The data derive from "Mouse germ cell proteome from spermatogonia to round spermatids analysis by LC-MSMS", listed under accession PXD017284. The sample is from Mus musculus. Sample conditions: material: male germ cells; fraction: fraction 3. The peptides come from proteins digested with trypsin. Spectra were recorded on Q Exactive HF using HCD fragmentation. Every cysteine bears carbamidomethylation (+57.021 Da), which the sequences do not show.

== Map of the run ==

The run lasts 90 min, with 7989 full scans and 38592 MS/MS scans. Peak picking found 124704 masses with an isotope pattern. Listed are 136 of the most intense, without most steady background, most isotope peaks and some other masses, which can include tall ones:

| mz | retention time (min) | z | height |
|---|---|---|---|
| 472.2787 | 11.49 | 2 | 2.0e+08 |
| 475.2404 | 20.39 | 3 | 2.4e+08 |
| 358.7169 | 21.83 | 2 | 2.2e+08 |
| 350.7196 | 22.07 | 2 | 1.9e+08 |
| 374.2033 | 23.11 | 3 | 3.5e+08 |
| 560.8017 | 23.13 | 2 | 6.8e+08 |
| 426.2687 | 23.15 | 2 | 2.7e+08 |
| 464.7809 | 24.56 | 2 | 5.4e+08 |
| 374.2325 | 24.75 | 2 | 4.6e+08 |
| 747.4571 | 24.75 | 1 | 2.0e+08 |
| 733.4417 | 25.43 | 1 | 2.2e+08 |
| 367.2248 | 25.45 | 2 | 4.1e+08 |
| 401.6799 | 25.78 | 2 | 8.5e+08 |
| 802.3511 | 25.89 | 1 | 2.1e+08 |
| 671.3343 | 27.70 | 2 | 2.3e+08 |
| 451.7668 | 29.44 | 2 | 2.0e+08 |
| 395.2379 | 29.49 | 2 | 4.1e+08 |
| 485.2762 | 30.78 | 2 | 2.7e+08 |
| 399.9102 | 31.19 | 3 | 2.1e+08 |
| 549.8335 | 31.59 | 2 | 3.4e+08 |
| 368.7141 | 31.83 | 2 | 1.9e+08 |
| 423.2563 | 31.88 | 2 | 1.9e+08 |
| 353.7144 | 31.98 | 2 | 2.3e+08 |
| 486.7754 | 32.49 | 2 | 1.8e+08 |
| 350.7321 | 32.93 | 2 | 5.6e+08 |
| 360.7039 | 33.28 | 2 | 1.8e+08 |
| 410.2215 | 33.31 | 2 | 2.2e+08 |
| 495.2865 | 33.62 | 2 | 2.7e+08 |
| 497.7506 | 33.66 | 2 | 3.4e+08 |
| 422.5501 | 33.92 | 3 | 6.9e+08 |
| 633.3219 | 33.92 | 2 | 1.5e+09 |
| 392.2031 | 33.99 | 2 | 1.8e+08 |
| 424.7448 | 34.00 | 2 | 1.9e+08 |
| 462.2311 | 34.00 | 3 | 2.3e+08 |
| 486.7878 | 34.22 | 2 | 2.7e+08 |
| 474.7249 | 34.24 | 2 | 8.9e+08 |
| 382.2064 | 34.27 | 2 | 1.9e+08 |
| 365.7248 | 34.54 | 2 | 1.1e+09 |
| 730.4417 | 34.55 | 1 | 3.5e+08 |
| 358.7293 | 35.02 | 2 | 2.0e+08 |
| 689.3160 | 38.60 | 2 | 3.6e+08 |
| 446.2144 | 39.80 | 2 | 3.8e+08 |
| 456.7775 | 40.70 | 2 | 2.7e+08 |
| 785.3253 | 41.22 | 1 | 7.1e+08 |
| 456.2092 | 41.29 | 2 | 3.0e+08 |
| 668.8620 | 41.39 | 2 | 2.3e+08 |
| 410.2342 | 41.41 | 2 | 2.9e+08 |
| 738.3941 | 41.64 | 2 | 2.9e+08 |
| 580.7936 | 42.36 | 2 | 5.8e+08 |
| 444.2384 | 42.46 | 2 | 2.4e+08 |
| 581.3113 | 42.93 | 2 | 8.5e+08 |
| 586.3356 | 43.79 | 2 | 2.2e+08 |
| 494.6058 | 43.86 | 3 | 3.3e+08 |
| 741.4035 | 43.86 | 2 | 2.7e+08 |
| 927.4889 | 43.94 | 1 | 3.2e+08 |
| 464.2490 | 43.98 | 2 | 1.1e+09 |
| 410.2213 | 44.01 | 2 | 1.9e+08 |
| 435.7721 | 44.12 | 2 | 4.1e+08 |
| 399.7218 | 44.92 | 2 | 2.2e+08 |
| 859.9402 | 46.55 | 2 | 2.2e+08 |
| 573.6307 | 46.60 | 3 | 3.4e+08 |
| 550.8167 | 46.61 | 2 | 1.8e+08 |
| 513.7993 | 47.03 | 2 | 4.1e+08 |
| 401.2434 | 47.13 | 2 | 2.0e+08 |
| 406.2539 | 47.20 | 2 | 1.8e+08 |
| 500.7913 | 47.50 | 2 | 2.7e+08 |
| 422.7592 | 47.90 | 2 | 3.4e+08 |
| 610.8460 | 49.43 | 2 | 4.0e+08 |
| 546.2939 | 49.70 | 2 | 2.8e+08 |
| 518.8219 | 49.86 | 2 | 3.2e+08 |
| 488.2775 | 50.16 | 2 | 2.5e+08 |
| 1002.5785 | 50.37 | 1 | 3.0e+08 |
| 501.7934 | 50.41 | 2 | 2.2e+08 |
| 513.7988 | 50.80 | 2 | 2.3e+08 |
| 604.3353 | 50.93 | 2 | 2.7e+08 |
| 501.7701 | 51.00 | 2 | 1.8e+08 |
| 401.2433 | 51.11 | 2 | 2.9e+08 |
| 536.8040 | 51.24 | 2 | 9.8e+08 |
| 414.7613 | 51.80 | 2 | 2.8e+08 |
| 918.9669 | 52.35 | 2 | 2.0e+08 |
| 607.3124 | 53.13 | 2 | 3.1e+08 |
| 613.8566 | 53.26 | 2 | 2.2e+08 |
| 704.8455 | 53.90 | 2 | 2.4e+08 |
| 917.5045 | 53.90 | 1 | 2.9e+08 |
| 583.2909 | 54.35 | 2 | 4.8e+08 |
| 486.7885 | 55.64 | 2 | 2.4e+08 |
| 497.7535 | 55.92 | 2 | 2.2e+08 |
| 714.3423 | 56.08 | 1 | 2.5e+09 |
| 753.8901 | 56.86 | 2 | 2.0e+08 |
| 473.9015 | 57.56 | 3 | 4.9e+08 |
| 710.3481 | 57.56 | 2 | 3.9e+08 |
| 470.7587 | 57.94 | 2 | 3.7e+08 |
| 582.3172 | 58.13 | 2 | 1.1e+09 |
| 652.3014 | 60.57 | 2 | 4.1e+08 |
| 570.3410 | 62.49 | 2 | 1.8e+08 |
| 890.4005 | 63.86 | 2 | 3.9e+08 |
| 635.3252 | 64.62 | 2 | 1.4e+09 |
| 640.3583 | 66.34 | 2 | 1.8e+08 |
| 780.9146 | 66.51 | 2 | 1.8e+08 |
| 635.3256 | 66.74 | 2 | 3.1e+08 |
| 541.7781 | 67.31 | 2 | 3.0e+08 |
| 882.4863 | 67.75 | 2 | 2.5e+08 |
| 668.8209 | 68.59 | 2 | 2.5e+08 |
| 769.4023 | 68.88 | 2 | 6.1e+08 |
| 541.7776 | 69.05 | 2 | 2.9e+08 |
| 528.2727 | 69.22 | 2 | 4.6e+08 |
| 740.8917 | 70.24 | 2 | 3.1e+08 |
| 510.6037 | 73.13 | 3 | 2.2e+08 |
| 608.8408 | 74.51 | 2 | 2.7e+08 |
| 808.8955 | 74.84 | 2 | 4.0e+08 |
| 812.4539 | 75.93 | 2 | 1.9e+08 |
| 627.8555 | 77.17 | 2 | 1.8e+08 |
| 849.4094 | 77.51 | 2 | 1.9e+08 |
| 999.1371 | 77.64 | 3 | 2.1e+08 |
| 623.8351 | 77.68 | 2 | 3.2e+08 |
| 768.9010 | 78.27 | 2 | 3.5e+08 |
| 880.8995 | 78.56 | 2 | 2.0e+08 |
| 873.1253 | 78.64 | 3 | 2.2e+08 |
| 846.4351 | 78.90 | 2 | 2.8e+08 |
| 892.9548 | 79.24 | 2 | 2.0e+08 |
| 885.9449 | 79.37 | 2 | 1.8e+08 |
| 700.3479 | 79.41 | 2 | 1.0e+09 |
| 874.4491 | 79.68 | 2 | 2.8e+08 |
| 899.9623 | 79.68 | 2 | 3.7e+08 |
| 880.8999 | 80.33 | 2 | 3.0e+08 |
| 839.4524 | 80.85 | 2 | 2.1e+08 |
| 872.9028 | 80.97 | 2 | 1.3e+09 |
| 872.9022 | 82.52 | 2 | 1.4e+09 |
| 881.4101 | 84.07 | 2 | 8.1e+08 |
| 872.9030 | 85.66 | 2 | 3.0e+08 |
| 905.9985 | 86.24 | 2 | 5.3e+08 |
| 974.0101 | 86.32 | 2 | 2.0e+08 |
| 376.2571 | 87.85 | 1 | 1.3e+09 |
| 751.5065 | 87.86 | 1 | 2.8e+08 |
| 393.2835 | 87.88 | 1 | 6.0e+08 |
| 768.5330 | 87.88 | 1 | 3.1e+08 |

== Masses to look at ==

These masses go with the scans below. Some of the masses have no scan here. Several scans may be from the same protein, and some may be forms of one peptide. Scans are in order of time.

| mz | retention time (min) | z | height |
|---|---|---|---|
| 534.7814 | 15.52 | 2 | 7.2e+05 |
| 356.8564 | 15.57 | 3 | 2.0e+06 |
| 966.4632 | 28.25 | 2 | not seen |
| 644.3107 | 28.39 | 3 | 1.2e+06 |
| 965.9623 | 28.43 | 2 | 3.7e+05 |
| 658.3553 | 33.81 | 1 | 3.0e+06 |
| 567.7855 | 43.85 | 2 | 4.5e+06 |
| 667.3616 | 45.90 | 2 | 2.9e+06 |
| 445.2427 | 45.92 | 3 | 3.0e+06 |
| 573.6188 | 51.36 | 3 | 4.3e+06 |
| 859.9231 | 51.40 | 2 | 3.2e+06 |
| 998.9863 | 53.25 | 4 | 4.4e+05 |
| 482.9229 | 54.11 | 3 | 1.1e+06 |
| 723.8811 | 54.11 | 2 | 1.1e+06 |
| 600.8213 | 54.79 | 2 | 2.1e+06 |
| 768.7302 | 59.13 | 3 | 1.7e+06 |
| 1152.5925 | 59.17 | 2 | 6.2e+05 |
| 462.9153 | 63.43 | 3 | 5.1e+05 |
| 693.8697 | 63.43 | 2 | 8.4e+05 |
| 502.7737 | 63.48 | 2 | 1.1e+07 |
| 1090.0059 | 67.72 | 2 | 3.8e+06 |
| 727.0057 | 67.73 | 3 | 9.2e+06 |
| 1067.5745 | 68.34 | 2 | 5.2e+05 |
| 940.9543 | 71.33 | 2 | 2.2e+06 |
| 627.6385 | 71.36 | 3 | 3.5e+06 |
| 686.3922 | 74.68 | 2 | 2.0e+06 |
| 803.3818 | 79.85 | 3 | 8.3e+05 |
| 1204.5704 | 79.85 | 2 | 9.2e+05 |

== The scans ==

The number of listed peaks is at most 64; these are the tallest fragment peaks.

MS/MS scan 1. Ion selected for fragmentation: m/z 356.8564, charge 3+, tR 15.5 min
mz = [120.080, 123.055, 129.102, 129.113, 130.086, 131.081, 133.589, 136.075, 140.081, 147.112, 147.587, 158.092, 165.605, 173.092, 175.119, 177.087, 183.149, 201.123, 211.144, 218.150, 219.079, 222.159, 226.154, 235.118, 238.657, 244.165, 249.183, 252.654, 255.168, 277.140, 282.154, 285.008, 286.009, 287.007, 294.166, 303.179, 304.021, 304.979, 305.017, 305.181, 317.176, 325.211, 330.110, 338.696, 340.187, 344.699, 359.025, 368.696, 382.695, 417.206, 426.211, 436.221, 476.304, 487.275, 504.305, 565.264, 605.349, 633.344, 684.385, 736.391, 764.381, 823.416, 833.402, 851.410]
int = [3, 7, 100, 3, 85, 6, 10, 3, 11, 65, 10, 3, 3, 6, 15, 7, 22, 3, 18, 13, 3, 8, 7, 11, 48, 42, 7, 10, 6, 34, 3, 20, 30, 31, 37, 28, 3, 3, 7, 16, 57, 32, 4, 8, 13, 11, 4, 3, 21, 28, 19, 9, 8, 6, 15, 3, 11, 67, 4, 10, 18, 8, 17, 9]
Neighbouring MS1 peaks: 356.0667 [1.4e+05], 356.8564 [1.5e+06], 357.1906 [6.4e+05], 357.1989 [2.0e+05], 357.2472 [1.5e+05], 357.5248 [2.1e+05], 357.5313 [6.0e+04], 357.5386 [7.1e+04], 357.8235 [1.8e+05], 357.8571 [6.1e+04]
Identified fragments:
| m/z | ion |
|---|---|
| 147.112 | y1 +K |
| 218.150 | y2 +A |
| 305.181 | y3 +S |
| 436.221 | y4 +M |
| 565.264 | y5 +E |
| 294.166 | b2 +HR |
| 147.587 | b2^2+ |
| 504.305 | b4 +PL |
| 252.654 | b4^2+ |
| 633.344 | b5 +E |
| 317.176 | b5^2+ |
| 764.381 | b6 +M |
| 382.695 | b6^2+ |
| 851.410 | b7 +S |
| 426.211 | b7^2+ |
| 129.102 | y1-H2O |
| 130.086 | y1-NH3 |
| 201.123 | y2-NH3 |
| 277.140 | b2-NH3 |
| 487.275 | b4-NH3 |
| 833.402 | b7-H2O |
| 417.206 | b7-H2O^2+ |
| 476.304 | a4 |
| 605.349 | a5 |
| 736.391 | a6 |
| 823.416 | a7 |
| 183.149 | int. PL-CO |
| 211.144 | int. PL |
| 219.079 | int. MS |
| 340.187 | int. PLE |
| 129.113 | immonium R |
First choice: HRPLEMSAK
Confidence: confident
Source protein: Ribosomal RNA processing protein 36 homolog (Rrp36, Q3UFY0)

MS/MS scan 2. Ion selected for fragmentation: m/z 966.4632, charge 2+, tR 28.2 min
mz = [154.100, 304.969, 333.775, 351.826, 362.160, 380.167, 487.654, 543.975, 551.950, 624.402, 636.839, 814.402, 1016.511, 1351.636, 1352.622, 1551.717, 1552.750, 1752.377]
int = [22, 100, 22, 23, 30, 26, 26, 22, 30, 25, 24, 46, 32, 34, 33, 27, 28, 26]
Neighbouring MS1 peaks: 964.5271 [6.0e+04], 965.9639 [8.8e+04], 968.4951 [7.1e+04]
Identified fragments:
| m/z | ion |
|---|---|
| 814.402 | y8 |
| 1016.511 | y10 +TT |
| 1351.636 | y13 +YTA |
| 380.167 | b3 +NQH |
| 362.160 | b3-H2O |
First choice: NQHSLYTATTPPSSSPSR via the M+1 peak
Confidence: possible
Source protein: TGF-beta-activated kinase 1 and MAP3K7-binding protein 3 (Tab3, Q571K4), if the peptide is right

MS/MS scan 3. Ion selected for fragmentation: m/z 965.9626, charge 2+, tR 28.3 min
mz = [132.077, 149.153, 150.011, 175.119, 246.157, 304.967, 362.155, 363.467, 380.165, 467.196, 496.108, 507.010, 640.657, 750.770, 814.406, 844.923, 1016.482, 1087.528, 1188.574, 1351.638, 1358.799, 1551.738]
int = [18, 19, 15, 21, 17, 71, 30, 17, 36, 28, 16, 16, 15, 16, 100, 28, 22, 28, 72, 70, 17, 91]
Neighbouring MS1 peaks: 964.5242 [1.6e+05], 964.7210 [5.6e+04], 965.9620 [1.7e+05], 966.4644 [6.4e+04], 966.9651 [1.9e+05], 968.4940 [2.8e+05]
Identified fragments:
| m/z | ion |
|---|---|
| 175.119 | y1 +R |
| 814.406 | y8 |
| 1087.528 | y11 +ATT |
| 1188.574 | y12 +T |
| 1351.638 | y13 +Y |
| 1551.738 | y15 +SL |
| 844.923 | y16^2+ +H |
| 380.165 | b3 +NQH |
| 467.196 | b4 +S |
| 1016.482 | b9 |
| 362.155 | b3-H2O |
First choice: NQHSLYTATTPPSSSPSR
Confidence: confident
Source protein: TGF-beta-activated kinase 1 and MAP3K7-binding protein 3 (Tab3, Q571K4)

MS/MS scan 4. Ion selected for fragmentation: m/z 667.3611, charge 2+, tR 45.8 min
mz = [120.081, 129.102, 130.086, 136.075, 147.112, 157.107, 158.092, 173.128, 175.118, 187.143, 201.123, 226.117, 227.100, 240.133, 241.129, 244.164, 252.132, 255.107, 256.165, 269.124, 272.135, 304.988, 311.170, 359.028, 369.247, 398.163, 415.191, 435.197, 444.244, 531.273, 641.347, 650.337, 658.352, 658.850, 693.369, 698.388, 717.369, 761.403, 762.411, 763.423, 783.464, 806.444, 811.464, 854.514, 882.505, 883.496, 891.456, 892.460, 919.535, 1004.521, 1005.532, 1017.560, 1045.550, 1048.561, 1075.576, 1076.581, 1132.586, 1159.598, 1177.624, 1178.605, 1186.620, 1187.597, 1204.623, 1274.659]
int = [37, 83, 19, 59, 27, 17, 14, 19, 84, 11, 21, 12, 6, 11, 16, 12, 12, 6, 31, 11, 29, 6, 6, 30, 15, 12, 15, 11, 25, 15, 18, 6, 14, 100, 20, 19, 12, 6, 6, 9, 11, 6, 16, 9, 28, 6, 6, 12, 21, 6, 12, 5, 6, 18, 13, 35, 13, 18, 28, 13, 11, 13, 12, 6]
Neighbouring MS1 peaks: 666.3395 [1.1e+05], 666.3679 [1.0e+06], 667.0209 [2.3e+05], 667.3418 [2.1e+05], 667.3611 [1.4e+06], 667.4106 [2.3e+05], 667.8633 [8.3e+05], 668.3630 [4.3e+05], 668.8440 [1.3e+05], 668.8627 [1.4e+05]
Identified fragments:
| m/z | ion |
|---|---|
| 175.118 | y1 +R |
| 693.369 | y6 |
| 806.444 | y7 +I |
| 919.535 | y8 +L |
| 1048.561 | y9 +E |
| 1177.624 | y10 +E |
| 415.191 | b3 +REE |
| 698.388 | b6 +LIG |
| 811.464 | b7 +I |
| 882.505 | b8 +A |
| 1045.550 | b9 +Y |
| 1159.598 | b10 +N |
| 157.107 | y1-H2O |
| 158.092 | y1-NH3 |
| 272.135 | y2-NH3 |
| 435.197 | y3-NH3 |
| 269.124 | b2-NH3 |
| 398.163 | b3-NH3 |
| 783.464 | a7 |
| 658.352 | p-H2O^2+ |
| 658.850 | p-NH3^2+ |
| 136.075 | immonium Y |
First choice: REELIGIAYNR
Confidence: confident
Source protein: Fermitin family homolog 2 (Fermt2, Q8CIB5)

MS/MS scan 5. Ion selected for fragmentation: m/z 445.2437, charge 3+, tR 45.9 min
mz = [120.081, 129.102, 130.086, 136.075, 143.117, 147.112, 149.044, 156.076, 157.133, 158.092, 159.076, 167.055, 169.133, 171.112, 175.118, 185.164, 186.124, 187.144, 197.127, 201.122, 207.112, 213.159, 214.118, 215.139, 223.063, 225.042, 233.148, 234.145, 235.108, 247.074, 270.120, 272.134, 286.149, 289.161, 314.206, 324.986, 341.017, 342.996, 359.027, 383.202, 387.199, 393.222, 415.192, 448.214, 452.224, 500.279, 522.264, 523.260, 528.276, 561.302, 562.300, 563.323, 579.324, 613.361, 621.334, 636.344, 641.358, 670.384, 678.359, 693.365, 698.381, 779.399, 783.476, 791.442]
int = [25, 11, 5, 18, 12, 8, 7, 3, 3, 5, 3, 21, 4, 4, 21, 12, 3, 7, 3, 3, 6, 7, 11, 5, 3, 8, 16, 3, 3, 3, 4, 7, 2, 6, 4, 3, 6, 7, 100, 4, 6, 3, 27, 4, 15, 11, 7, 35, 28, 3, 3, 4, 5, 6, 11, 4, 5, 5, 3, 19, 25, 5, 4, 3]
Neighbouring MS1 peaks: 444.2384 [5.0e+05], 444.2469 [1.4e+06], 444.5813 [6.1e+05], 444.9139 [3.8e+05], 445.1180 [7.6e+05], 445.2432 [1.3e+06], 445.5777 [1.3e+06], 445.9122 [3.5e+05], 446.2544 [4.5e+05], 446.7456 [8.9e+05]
The same neutral mass as scan 4, in a different charge state and at about the same time. The peaks in common include scan 4's b3, b6, y1 and y6.
Identified fragments:
| m/z | ion |
|---|---|
| 175.118 | y1 +R |
| 289.161 | y2 +N |
| 452.224 | y3 +Y |
| 523.260 | y4 +A |
| 636.344 | y5 +I |
| 693.365 | y6 +G |
| 286.149 | b2 +RE |
| 415.192 | b3 +E |
| 528.276 | b4 +L |
| 641.358 | b5 +I |
| 698.381 | b6 +G |
| 158.092 | y1-NH3 |
| 272.134 | y2-NH3 |
| 387.199 | a3 |
| 500.279 | a4 |
| 613.361 | a5 |
| 670.384 | a6 |
| 136.075 | immonium Y |
First choice: REELIGIAYNR
Confidence: confident
Source protein: Fermitin family homolog 2 (Fermt2, Q8CIB5)

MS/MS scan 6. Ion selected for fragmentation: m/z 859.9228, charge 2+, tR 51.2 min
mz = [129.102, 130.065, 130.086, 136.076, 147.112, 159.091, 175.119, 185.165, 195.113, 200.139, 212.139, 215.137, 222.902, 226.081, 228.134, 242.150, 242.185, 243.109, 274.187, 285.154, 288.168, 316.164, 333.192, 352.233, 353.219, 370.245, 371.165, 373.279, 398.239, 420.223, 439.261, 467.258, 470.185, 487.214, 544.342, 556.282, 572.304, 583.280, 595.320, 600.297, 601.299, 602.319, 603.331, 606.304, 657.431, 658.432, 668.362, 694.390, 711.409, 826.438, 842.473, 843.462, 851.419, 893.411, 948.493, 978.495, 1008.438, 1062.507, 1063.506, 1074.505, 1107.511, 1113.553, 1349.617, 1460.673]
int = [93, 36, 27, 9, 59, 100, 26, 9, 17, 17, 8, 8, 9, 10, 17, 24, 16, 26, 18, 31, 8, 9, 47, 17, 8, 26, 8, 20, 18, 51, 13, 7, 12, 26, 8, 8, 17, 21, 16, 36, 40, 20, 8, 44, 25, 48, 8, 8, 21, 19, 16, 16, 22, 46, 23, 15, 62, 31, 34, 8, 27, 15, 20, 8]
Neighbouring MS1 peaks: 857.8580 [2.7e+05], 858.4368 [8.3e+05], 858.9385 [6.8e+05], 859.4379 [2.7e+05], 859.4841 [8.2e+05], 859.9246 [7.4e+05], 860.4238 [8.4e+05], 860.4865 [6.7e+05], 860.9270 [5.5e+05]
Identified fragments:
| m/z | ion |
|---|---|
| 147.112 | y1 +K |
| 333.192 | y2 +W |
| 420.223 | y3 +S |
| 606.304 | y4 +W |
| 893.411 | y7 +GTE |
| 1008.438 | y8 +N(+0.98) |
| 1107.511 | y9 +V |
| 1349.617 | y11 +NQ |
| 242.185 | b2 +KL |
| 370.245 | b3 +Q |
| 711.409 | b6 +NQV |
| 826.438 | b7 +N(+0.98) |
| 1113.553 | b10 +GTE |
| 129.102 | y1-H2O |
| 130.086 | y1-NH3 |
| 316.164 | y2-NH3 |
| 352.233 | b3-H2O |
| 353.219 | b3-NH3 |
| 467.258 | b4-NH3 |
| 595.320 | b5-NH3 |
| 694.390 | b6-NH3 |
| 851.419 | p-NH3^2+ |
| 200.139 | int. QV-CO |
| 228.134 | int. QV |
| 242.150 | int. LQ |
| 243.109 | int. QN |
| 371.165 | int. QNQ |
| 159.091 | immonium W |
First choice: KLQNQVN(+0.98)GTEWSWK
Confidence: confident
Source protein: Exportin-1 (Xpo1, Q6P5F9)

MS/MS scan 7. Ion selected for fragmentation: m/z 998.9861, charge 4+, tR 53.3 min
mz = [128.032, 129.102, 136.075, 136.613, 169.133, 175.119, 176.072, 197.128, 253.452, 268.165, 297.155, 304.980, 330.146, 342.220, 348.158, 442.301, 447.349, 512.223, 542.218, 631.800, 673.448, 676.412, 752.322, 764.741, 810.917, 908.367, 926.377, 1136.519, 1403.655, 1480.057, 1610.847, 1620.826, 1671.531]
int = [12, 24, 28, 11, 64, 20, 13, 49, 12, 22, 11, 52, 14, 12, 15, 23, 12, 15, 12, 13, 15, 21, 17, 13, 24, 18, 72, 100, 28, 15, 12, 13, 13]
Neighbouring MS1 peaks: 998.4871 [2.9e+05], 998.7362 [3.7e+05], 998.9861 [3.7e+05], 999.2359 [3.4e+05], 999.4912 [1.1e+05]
Identified fragments:
| m/z | ion |
|---|---|
| 442.301 | y4 |
| 676.412 | y6 +PH |
| 1620.826 | y16 |
| 810.917 | y16^2+ |
| 542.218 | b5 |
| 926.377 | b9 |
| 512.223 | b10^2+ +P |
| 1136.519 | b11 +L |
| 1403.655 | b14 +PVA |
| 129.102 | y1-H2O |
| 908.367 | b9-H2O |
| 169.133 | int. PV-CO |
| 197.128 | int. PV |
| 268.165 | int. PVA |
| 297.155 | int. PQA |
| 136.075 | immonium Y |
First choice: STEHSPTDAPLPVAPSYSYATPTPQASSQSTSAPHPVVK via the M+2 peak
Confidence: possible
Source protein: Dyslexia-associated protein KIAA0319-like protein (Kiaa0319l, Q8K135), if the peptide is right

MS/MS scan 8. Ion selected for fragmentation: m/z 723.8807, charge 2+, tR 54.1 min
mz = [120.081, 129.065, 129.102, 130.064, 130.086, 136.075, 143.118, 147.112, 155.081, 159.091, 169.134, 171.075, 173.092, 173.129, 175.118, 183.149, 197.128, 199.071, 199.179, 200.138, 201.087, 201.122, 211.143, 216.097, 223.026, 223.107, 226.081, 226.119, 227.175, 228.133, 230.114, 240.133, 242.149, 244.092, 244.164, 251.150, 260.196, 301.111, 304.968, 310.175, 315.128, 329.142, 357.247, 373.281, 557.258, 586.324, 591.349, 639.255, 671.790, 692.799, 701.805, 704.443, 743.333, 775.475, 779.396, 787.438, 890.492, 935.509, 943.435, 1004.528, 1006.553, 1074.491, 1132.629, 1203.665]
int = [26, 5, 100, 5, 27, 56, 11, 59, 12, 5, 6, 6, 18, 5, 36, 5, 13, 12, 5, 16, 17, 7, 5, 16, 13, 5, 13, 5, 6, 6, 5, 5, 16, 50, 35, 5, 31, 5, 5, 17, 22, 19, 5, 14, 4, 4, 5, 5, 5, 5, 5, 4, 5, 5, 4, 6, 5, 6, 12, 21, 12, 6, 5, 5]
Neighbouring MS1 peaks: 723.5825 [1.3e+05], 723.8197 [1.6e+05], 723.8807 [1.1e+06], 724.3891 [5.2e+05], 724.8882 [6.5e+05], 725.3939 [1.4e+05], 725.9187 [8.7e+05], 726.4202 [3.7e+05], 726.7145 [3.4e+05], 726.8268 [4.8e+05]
Identified fragments:
| m/z | ion |
|---|---|
| 147.112 | y1 +K |
| 260.196 | y2 +I |
| 373.281 | y3 +I |
| 591.349 | y5 +SM |
| 704.443 | y6 +L |
| 775.475 | y7 +A |
| 890.492 | y8 +D |
| 1004.528 | y9 +N |
| 1132.629 | y10 +K |
| 1203.665 | y11 +A |
| 244.092 | b2 +NE |
| 315.128 | b3 +A |
| 557.258 | b5 +KN |
| 743.333 | b7 +DA |
| 943.435 | b9 +LS |
| 1074.491 | b10 +M |
| 129.102 | y1-H2O |
| 130.086 | y1-NH3 |
| 226.081 | b2-H2O |
| 216.097 | a2 |
| 301.111 | int. NDA |
First choice: NEAKNDALSMIIK
Confidence: confident
Source protein: Ubiquitin carboxyl-terminal hydrolase 9X (Usp9x, P70398)

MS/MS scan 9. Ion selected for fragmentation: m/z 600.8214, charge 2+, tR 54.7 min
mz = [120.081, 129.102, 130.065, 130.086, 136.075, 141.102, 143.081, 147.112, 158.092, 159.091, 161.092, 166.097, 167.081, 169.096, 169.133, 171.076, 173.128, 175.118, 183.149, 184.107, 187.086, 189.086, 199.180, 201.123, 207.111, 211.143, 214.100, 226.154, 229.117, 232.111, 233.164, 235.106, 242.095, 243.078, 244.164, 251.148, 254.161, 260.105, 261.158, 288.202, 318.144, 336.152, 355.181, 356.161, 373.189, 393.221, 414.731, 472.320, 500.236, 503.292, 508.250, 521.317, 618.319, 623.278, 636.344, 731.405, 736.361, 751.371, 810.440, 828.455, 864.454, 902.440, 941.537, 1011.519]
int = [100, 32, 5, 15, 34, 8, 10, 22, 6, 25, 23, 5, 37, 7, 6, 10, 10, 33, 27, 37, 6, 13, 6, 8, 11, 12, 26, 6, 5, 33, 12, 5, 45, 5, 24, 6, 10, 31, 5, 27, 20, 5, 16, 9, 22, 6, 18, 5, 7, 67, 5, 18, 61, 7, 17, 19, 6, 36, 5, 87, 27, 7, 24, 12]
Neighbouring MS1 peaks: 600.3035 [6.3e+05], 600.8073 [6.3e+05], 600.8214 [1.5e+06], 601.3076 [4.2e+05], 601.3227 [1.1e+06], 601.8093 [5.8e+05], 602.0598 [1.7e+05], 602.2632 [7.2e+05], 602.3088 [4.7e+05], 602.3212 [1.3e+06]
Identified fragments:
| m/z | ion |
|---|---|
| 175.118 | y1 +R |
| 288.202 | y2 +I |
| 503.292 | y4 +TN |
| 618.319 | y5 +N(+0.98) |
| 731.405 | y6 +L |
| 828.455 | y7 +P |
| 414.731 | y7^2+ |
| 941.537 | y8 +L |
| 260.105 | b2 +QM |
| 373.189 | b3 +L |
| 158.092 | y1-NH3 |
| 810.440 | y7-H2O |
| 242.095 | b2-H2O |
| 243.078 | b2-NH3 |
| 355.181 | b3-H2O |
| 356.161 | b3-NH3 |
| 232.111 | a2 |
| 183.149 | int. LP-CO |
| 201.123 | int. LN(+0.98)-CO |
| 211.143 | int. LP |
| 229.117 | int. LN(+0.98) |
First choice: QMLPLN(+0.98)TNIR
Confidence: confident
Source protein: Exportin-1 (Xpo1, Q6P5F9)

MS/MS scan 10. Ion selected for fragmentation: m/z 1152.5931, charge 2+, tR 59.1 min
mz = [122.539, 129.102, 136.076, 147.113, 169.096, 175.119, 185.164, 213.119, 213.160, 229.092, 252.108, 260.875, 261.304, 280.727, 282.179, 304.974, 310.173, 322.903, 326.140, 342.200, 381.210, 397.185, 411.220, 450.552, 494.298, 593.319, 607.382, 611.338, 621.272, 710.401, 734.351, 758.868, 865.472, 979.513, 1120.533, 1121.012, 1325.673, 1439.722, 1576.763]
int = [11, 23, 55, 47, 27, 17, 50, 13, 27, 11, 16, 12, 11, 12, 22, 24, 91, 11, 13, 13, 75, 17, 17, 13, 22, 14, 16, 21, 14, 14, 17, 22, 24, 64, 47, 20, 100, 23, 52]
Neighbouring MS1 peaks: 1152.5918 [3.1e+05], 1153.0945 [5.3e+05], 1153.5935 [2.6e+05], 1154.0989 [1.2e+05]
Identified fragments:
| m/z | ion |
|---|---|
| 147.113 | y1 +K |
| 310.173 | y2 +Y |
| 381.210 | y3 +A |
| 494.298 | y4 +I |
| 607.382 | y5 +L |
| 1325.673 | y11 |
| 1439.722 | y12 +N |
| 1576.763 | y13 +H |
| 213.160 | b2 +VL |
| 342.200 | b3 +E |
| 865.472 | b8 |
| 979.513 | b9 +N |
| 129.102 | y1-H2O |
| 411.220 | b4-H2O |
| 611.338 | b6-H2O |
| 710.401 | b7-H2O |
| 758.868 | b14-H2O^2+ |
| 185.164 | a2 |
| 252.108 | int. HN |
| 136.076 | immonium Y |
First choice: VLESVTVHNPENQSYLIAYK
Confidence: confident
Source protein: Wings apart-like protein homolog (Wapl, Q65Z40)

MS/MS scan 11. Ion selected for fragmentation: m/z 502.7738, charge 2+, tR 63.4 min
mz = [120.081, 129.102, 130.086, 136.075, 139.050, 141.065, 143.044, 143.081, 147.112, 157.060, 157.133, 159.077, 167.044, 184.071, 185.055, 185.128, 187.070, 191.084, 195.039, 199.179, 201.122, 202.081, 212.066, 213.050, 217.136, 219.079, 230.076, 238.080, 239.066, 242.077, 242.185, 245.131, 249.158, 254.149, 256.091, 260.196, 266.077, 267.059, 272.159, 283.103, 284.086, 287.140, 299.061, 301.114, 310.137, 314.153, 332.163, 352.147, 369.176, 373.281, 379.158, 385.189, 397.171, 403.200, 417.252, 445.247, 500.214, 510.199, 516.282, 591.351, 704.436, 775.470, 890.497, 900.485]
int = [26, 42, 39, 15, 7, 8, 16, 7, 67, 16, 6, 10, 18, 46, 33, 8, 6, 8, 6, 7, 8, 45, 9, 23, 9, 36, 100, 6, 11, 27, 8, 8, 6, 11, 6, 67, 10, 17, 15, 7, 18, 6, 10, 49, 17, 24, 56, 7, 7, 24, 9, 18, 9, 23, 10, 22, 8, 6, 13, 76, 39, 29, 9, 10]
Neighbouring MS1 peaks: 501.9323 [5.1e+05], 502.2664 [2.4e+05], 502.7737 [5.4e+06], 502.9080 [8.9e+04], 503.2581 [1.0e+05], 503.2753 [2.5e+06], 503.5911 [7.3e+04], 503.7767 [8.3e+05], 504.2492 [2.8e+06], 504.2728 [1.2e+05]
Compared with scan 8, the neutral mass is about 442.21 Da lighter. Recurring here: scan 8's y1, y2, y3, y5, y6, y7 and y8. Moved by the same mass: that scan's b7 to 301.114 (b3 here).
Identified fragments:
| m/z | ion |
|---|---|
| 147.112 | y1 +K |
| 260.196 | y2 +I |
| 373.281 | y3 +I |
| 591.351 | y5 +SM |
| 704.436 | y6 +L |
| 775.470 | y7 +A |
| 890.497 | y8 +D |
| 230.076 | b2 +ND |
| 301.114 | b3 +A |
| 129.102 | y1-H2O |
| 130.086 | y1-NH3 |
| 242.185 | y2-H2O |
| 212.066 | b2-H2O |
| 213.050 | b2-NH3 |
| 283.103 | b3-H2O |
| 284.086 | b3-NH3 |
| 397.171 | b4-NH3 |
| 202.081 | a2 |
| 157.133 | int. AL-CO |
| 159.077 | int. DA-CO |
| 185.128 | int. AL |
| 187.070 | int. DA |
| 191.084 | int. SM-CO |
| 201.122 | int. LS |
| 217.136 | int. MI-CO |
| 219.079 | int. SM |
| 245.131 | int. MI |
| 254.149 | int. ALS-H2O |
| 272.159 | int. ALS |
| 314.153 | int. LSM-H2O |
| 332.163 | int. LSM |
| 403.200 | int. ALSM |
| 445.247 | int. LSMI |
First choice: NDALSMIIK
Confidence: confident
Source protein: Ubiquitin carboxyl-terminal hydrolase 9X (Usp9x, P70398)

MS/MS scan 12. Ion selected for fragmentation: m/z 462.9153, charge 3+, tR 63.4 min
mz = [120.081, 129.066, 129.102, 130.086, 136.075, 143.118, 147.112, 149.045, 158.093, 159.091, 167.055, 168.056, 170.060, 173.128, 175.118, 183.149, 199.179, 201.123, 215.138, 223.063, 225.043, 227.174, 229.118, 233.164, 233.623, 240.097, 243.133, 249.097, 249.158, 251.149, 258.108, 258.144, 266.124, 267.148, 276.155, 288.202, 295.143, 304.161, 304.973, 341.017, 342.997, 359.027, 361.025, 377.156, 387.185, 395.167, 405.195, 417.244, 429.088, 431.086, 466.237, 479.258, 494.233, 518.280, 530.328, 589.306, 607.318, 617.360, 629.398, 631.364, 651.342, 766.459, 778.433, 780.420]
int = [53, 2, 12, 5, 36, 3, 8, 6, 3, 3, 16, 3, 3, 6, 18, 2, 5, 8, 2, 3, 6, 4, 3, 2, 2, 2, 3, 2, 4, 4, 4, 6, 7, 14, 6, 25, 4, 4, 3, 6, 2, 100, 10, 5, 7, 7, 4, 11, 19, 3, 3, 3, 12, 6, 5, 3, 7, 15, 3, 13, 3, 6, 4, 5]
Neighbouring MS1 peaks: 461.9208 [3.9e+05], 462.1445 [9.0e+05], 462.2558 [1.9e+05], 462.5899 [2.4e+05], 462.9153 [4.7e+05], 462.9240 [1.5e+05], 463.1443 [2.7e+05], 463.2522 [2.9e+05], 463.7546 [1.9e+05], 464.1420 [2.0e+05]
Identified fragments:
| m/z | ion |
|---|---|
| 175.118 | y1 +R |
| 304.161 | y2 +E |
| 417.244 | y3 +L |
| 530.328 | y4 +L |
| 617.360 | y5 +S |
| 780.420 | y6 +Y |
| 266.124 | b2 +HQ |
| 395.167 | b3 +E |
| 494.233 | b4 +V |
| 607.318 | b5 +L |
| 158.093 | y1-NH3 |
| 249.097 | b2-NH3 |
| 377.156 | b3-H2O |
| 589.306 | b5-H2O |
| 466.237 | a4 |
| 136.075 | immonium Y |
First choice: HQEVLYSLLER
Confidence: confident
Source protein: MAU2 chromatid cohesion factor homolog (Mau2, Q9D2X5)

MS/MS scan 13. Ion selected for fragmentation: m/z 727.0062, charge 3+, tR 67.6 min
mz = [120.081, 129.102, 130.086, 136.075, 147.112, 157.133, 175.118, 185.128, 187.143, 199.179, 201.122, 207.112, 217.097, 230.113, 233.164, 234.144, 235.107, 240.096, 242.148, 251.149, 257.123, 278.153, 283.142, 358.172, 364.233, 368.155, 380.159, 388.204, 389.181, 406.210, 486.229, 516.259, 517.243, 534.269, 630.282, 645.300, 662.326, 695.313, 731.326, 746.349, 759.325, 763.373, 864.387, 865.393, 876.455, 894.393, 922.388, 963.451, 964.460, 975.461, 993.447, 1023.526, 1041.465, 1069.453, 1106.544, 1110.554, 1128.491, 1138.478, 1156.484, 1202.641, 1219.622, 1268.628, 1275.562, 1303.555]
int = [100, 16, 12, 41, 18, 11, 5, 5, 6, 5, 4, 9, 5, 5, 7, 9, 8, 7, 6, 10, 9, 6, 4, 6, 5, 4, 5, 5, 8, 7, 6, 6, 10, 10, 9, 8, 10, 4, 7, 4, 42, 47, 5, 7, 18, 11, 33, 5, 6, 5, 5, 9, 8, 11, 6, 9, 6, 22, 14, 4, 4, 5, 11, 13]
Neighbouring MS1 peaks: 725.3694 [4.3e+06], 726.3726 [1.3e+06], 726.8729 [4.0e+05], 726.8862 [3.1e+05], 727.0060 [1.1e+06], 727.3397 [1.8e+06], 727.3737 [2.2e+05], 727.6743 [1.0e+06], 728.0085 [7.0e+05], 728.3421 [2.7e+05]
Identified fragments:
| m/z | ion |
|---|---|
| 147.112 | y1 +K |
| 278.153 | y2 +M |
| 406.210 | y3 +Q |
| 534.269 | y4 +Q |
| 662.326 | y5 +Q |
| 763.373 | y6 +T |
| 876.455 | y7 +I |
| 1023.526 | y8 +F |
| 1110.554 | y9 +S |
| 630.282 | b5 |
| 759.325 | b6 +E |
| 922.388 | b7 +Y |
| 1069.453 | b8 +F |
| 1156.484 | b9 +S |
| 1303.555 | b10 +F |
| 129.102 | y1-H2O |
| 130.086 | y1-NH3 |
| 389.181 | y3-NH3 |
| 516.259 | y4-H2O |
| 517.243 | y4-NH3 |
| 645.300 | y5-NH3 |
| 746.349 | y6-NH3 |
| 1138.478 | b9-H2O |
| 731.326 | a6 |
| 894.393 | a7 |
| 1041.465 | a8 |
| 1128.491 | a9 |
| 1275.562 | a10 |
| 207.112 | int. FS-CO |
| 217.097 | int. FS-H2O |
| 230.113 | int. TQ |
| 235.107 | int. FS |
| 257.123 | int. QQ |
| 358.172 | int. TQQ |
| 486.229 | int. TQQQ |
| 120.081 | immonium F |
| 136.075 | immonium Y |
First choice: TRDQEEYFSFITQQQMK
Confidence: confident
Source protein: X-linked lymphocyte-regulated protein 5C (Xlr5c, Q9JJR2)

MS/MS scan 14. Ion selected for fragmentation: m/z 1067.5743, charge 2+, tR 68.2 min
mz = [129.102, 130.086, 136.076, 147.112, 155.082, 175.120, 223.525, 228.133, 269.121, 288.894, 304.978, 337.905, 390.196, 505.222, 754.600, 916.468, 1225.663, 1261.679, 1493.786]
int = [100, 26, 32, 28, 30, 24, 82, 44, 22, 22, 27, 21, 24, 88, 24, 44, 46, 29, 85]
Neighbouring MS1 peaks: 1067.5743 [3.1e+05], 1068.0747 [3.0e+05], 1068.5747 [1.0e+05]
Identified fragments:
| m/z | ion |
|---|---|
| 147.112 | y1 +K |
| 390.196 | y3 +QD |
| 505.222 | y4 +N(+0.98) |
| 916.468 | y8 |
| 1225.663 | y11 +PVL |
| 1493.786 | y14 +PGN |
| 228.133 | b3 +LGG |
| 129.102 | y1-H2O |
| 130.086 | y1-NH3 |
| 155.082 | int. PG |
| 269.121 | int. PGN |
First choice: LGGLTQAPGNPVLAVQIN(+0.98)QDK
Confidence: probable
Source protein: Splicing factor U2AF 65 kDa subunit (U2af2, P26369)

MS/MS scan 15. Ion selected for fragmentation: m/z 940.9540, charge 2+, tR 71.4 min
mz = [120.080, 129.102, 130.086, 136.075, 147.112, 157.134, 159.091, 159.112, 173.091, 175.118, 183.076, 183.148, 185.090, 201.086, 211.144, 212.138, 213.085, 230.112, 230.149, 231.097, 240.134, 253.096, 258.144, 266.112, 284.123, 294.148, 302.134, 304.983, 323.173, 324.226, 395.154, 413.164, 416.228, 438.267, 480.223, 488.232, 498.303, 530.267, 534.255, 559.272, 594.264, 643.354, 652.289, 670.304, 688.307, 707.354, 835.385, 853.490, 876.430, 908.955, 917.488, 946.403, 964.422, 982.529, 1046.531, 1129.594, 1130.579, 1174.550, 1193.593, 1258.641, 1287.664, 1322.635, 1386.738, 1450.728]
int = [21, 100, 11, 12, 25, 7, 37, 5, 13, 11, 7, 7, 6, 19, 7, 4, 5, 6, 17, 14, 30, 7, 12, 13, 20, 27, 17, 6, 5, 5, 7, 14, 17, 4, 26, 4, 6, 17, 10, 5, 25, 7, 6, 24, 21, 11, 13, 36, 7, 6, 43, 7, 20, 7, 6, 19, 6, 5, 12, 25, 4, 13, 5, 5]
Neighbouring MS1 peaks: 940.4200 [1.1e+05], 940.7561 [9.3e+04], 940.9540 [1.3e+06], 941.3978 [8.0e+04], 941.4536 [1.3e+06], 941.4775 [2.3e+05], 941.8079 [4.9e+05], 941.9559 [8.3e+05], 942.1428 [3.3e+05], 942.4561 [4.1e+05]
Identified fragments:
| m/z | ion |
|---|---|
| 147.112 | y1 +K |
| 294.148 | y2 +M(+15.99) |
| 480.223 | y3 +W |
| 594.264 | y4 +N |
| 707.354 | y5 +L |
| 917.488 | y7 +PL |
| 1046.531 | y8 +E |
| 1193.593 | y9 +F |
| 1322.635 | y10 +E |
| 1450.728 | y11 +K |
| 876.430 | y14^2+ +ATE |
| 201.086 | b2 +EA |
| 302.134 | b3 +T |
| 559.272 | b5 +EK |
| 688.307 | b6 +E |
| 835.385 | b7 +F |
| 964.422 | b8 +E |
| 1174.550 | b10 +PL |
| 1287.664 | b11 +L |
| 129.102 | y1-H2O |
| 130.086 | y1-NH3 |
| 230.149 | y2-CH4SO |
| 416.228 | y3-CH4SO |
| 530.267 | y4-CH4SO |
| 643.354 | y5-CH4SO |
| 853.490 | y7-CH4SO |
| 982.529 | y8-CH4SO |
| 1129.594 | y9-CH4SO |
| 1258.641 | y10-CH4SO |
| 1386.738 | y11-CH4SO |
| 183.076 | b2-H2O |
| 284.123 | b3-H2O |
| 413.164 | b4-H2O |
| 670.304 | b6-H2O |
| 946.403 | b8-H2O |
| 173.091 | a2 |
| 908.955 | p-CH4SO^2+ |
| 183.148 | int. PL-CO |
| 211.144 | int. PL |
| 213.085 | int. TE-H2O |
| 231.097 | int. TE |
| 240.134 | int. EK-H2O |
| 258.144 | int. EK |
| 324.226 | int. PLL |
| 438.267 | int. PLLN |
| 488.232 | int. TEKE |
| 534.255 | int. EKEF |
| 120.080 | immonium F |
| 159.091 | immonium W |
First choice: EATEKEFEPLLNWM(+15.99)K
Confidence: confident
Source protein: Endoplasmin (Hsp90b1, P08113)

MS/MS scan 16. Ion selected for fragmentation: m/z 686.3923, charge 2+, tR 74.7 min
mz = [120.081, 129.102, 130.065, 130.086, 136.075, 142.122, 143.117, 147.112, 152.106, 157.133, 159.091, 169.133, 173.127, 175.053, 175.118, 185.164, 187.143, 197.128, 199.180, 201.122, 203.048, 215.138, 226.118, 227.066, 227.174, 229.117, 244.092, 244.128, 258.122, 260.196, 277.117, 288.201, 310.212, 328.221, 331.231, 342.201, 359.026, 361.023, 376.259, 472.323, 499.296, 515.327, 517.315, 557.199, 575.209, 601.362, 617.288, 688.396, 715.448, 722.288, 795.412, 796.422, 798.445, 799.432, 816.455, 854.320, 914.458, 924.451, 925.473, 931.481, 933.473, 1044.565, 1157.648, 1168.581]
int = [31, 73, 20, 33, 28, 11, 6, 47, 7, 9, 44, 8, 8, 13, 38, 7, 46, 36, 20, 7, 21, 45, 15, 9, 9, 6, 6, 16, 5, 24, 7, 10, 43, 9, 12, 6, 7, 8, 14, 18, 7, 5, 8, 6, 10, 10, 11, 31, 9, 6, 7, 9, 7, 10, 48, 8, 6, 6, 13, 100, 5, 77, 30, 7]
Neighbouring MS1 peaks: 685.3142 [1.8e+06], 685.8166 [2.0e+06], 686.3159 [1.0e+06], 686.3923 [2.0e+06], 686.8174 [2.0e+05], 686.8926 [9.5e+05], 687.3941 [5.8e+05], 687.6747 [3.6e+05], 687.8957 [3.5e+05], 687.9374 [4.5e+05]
Identified fragments:
| m/z | ion |
|---|---|
| 175.118 | y1 +R |
| 288.201 | y2 +I |
| 472.323 | y4 +AL |
| 601.362 | y5 +E |
| 688.396 | y6 +S |
| 816.455 | y7 +Q |
| 931.481 | y8 +D |
| 1044.565 | y9 +L |
| 1157.648 | y10 +I |
| 215.138 | b2 +LT |
| 328.221 | b3 +I |
| 798.445 | y7-H2O |
| 799.432 | y7-NH3 |
| 914.458 | y8-NH3 |
| 197.128 | b2-H2O |
| 310.212 | b3-H2O |
| 187.143 | a2 |
| 199.180 | int. IL-CO |
| 201.122 | int. LD-CO |
| 227.174 | int. IL |
| 229.117 | int. LD |
| 244.092 | int. DQ |
| 342.201 | int. ILD |
First choice: LTILDQSEALIR
Confidence: confident
Source protein: TNF receptor-associated factor 6 (Traf6, P70196)

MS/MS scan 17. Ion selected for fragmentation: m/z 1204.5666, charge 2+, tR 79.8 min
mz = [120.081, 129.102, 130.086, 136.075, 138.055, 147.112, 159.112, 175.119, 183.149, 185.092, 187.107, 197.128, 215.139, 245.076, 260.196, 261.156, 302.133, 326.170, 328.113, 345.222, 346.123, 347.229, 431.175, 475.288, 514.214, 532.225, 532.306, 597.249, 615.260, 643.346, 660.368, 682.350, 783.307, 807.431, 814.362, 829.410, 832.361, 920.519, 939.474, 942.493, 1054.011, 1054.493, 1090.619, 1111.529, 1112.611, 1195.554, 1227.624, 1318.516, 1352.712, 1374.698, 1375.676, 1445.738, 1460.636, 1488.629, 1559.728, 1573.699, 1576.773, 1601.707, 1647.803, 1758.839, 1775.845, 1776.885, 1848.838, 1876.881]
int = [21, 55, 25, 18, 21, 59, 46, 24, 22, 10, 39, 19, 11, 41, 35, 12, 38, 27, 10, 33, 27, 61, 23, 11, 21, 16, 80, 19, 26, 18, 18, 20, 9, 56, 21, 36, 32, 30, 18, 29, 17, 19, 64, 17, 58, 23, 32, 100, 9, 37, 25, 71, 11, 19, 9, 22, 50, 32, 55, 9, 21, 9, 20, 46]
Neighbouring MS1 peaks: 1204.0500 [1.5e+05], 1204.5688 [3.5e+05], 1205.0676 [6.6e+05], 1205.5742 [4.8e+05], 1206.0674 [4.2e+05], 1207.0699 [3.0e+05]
Identified fragments:
| m/z | ion |
|---|---|
| 147.112 | y1 +K |
| 260.196 | y2 +L |
| 347.229 | y3 +S |
| 475.288 | y4 +Q |
| 532.306 | y5 +G |
| 660.368 | y6 +Q |
| 807.431 | y7 +F |
| 920.519 | y8 +I |
| 1090.619 | y10 +GI |
| 1227.624 | y11 +D(+21.98) |
| 1374.698 | y12 +F |
| 1445.738 | y13 +A |
| 1576.773 | y14 +M |
| 1647.803 | y15 +A |
| 1775.845 | y16 +Q |
| 1054.011 | y19^2+ +ETT |
| 1111.529 | y20^2+ +D |
| 187.107 | b2 +SV |
| 302.133 | b3 +D |
| 431.175 | b4 +E |
| 532.225 | b5 +T |
| 832.361 | b8 +TQA |
| 1318.516 | b12 |
| 1488.629 | b14 +GI |
| 1601.707 | b15 +I |
| 129.102 | y1-H2O |
| 130.086 | y1-NH3 |
| 643.346 | y6-NH3 |
| 1559.728 | y14-NH3 |
| 1758.839 | y16-NH3 |
| 514.214 | b5-H2O |
| 615.260 | b6-H2O |
| 814.362 | b8-H2O |
| 159.112 | a2 |
| 1460.636 | a14 |
| 1195.554 | p-H2O^2+ |
| 245.076 | int. DE |
| 328.113 | int. DET-H2O |
| 346.123 | int. DET |
| 120.081 | immonium F |
First choice: SVDETTQAMAFDGIIFQGQSLK with a sodium ion in place of a proton (+21.982 Da); the site is not settled
Confidence: probable
Source protein: Splicing factor U2AF 65 kDa subunit (U2af2, P26369)

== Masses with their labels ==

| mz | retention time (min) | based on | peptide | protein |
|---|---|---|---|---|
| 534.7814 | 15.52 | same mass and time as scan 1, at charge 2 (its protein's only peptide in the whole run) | HRPLEMSAK | Rrp36 (rests on one peptide) |
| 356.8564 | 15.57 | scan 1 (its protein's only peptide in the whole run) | HRPLEMSAK | Rrp36 (rests on one peptide) |
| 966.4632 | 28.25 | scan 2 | NQHSLYTATTPPSSSPSR via the M+1 peak (uncertain) | Tab3, if the peptide is right |
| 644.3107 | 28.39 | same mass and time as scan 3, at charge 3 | NQHSLYTATTPPSSSPSR | Tab3 |
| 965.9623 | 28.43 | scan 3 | NQHSLYTATTPPSSSPSR | Tab3 |
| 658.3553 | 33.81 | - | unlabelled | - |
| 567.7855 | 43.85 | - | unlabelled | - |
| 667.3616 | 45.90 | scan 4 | REELIGIAYNR | Fermt2 |
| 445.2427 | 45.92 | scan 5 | REELIGIAYNR | Fermt2 |
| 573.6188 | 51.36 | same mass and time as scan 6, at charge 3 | KLQNQVN(+0.98)GTEWSWK | Xpo1 |
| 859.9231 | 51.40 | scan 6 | KLQNQVN(+0.98)GTEWSWK | Xpo1 |
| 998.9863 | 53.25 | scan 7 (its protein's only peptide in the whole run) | STEHSPTDAPLPVAPSYSYATPTPQASSQSTSAPHPVVK via the M+2 peak (uncertain) | Kiaa0319l, if the peptide is right (rests on one peptide) |
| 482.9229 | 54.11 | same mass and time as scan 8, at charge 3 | NEAKNDALSMIIK | Usp9x |
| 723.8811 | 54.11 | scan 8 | NEAKNDALSMIIK | Usp9x |
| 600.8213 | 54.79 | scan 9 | QMLPLN(+0.98)TNIR | Xpo1 |
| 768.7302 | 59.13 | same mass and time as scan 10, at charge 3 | VLESVTVHNPENQSYLIAYK | Wapl |
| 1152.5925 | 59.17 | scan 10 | VLESVTVHNPENQSYLIAYK | Wapl |
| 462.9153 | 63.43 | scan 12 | HQEVLYSLLER | Mau2 |
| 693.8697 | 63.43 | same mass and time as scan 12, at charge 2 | HQEVLYSLLER | Mau2 |
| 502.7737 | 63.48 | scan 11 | NDALSMIIK | Usp9x |
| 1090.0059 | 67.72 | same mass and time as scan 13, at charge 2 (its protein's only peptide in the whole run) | TRDQEEYFSFITQQQMK | Xlr5c (rests on one peptide) |
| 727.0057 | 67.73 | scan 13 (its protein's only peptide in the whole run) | TRDQEEYFSFITQQQMK | Xlr5c (rests on one peptide) |
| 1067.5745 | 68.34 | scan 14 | LGGLTQAPGNPVLAVQIN(+0.98)QDK | U2af2 |
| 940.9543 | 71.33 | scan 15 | EATEKEFEPLLNWM(+15.99)K | Hsp90b1 |
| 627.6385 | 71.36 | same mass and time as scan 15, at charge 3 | EATEKEFEPLLNWM(+15.99)K | Hsp90b1 |
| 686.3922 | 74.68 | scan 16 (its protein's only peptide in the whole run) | LTILDQSEALIR | Traf6 (rests on one peptide) |
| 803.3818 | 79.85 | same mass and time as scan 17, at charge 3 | SVDETTQAMAFDGIIFQGQSLK plus a sodium ion in place of a proton (+21.982 Da), site not determined | U2af2 |
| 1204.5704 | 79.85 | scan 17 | SVDETTQAMAFDGIIFQGQSLK, carrying a sodium ion in place of a proton (+21.982 Da) at an undetermined site | U2af2 |

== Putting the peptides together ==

- Scans 6 and 9: 2 peptides of Exportin-1 (Xpo1, Q6P5F9). These scans cover residues 296-305 and 479-492 of its 1071 residues.
- Scans 8 and 11: 2 peptides of Ubiquitin carboxyl-terminal hydrolase 9X (Usp9x, P70398). These scans cover residues 300-312 of its 2559 residues.
- Scans 14 and 17: 2 peptides of Splicing factor U2AF 65 kDa subunit (U2af2, P26369). These scans cover residues 175-195 and 204-225 of its 475 residues.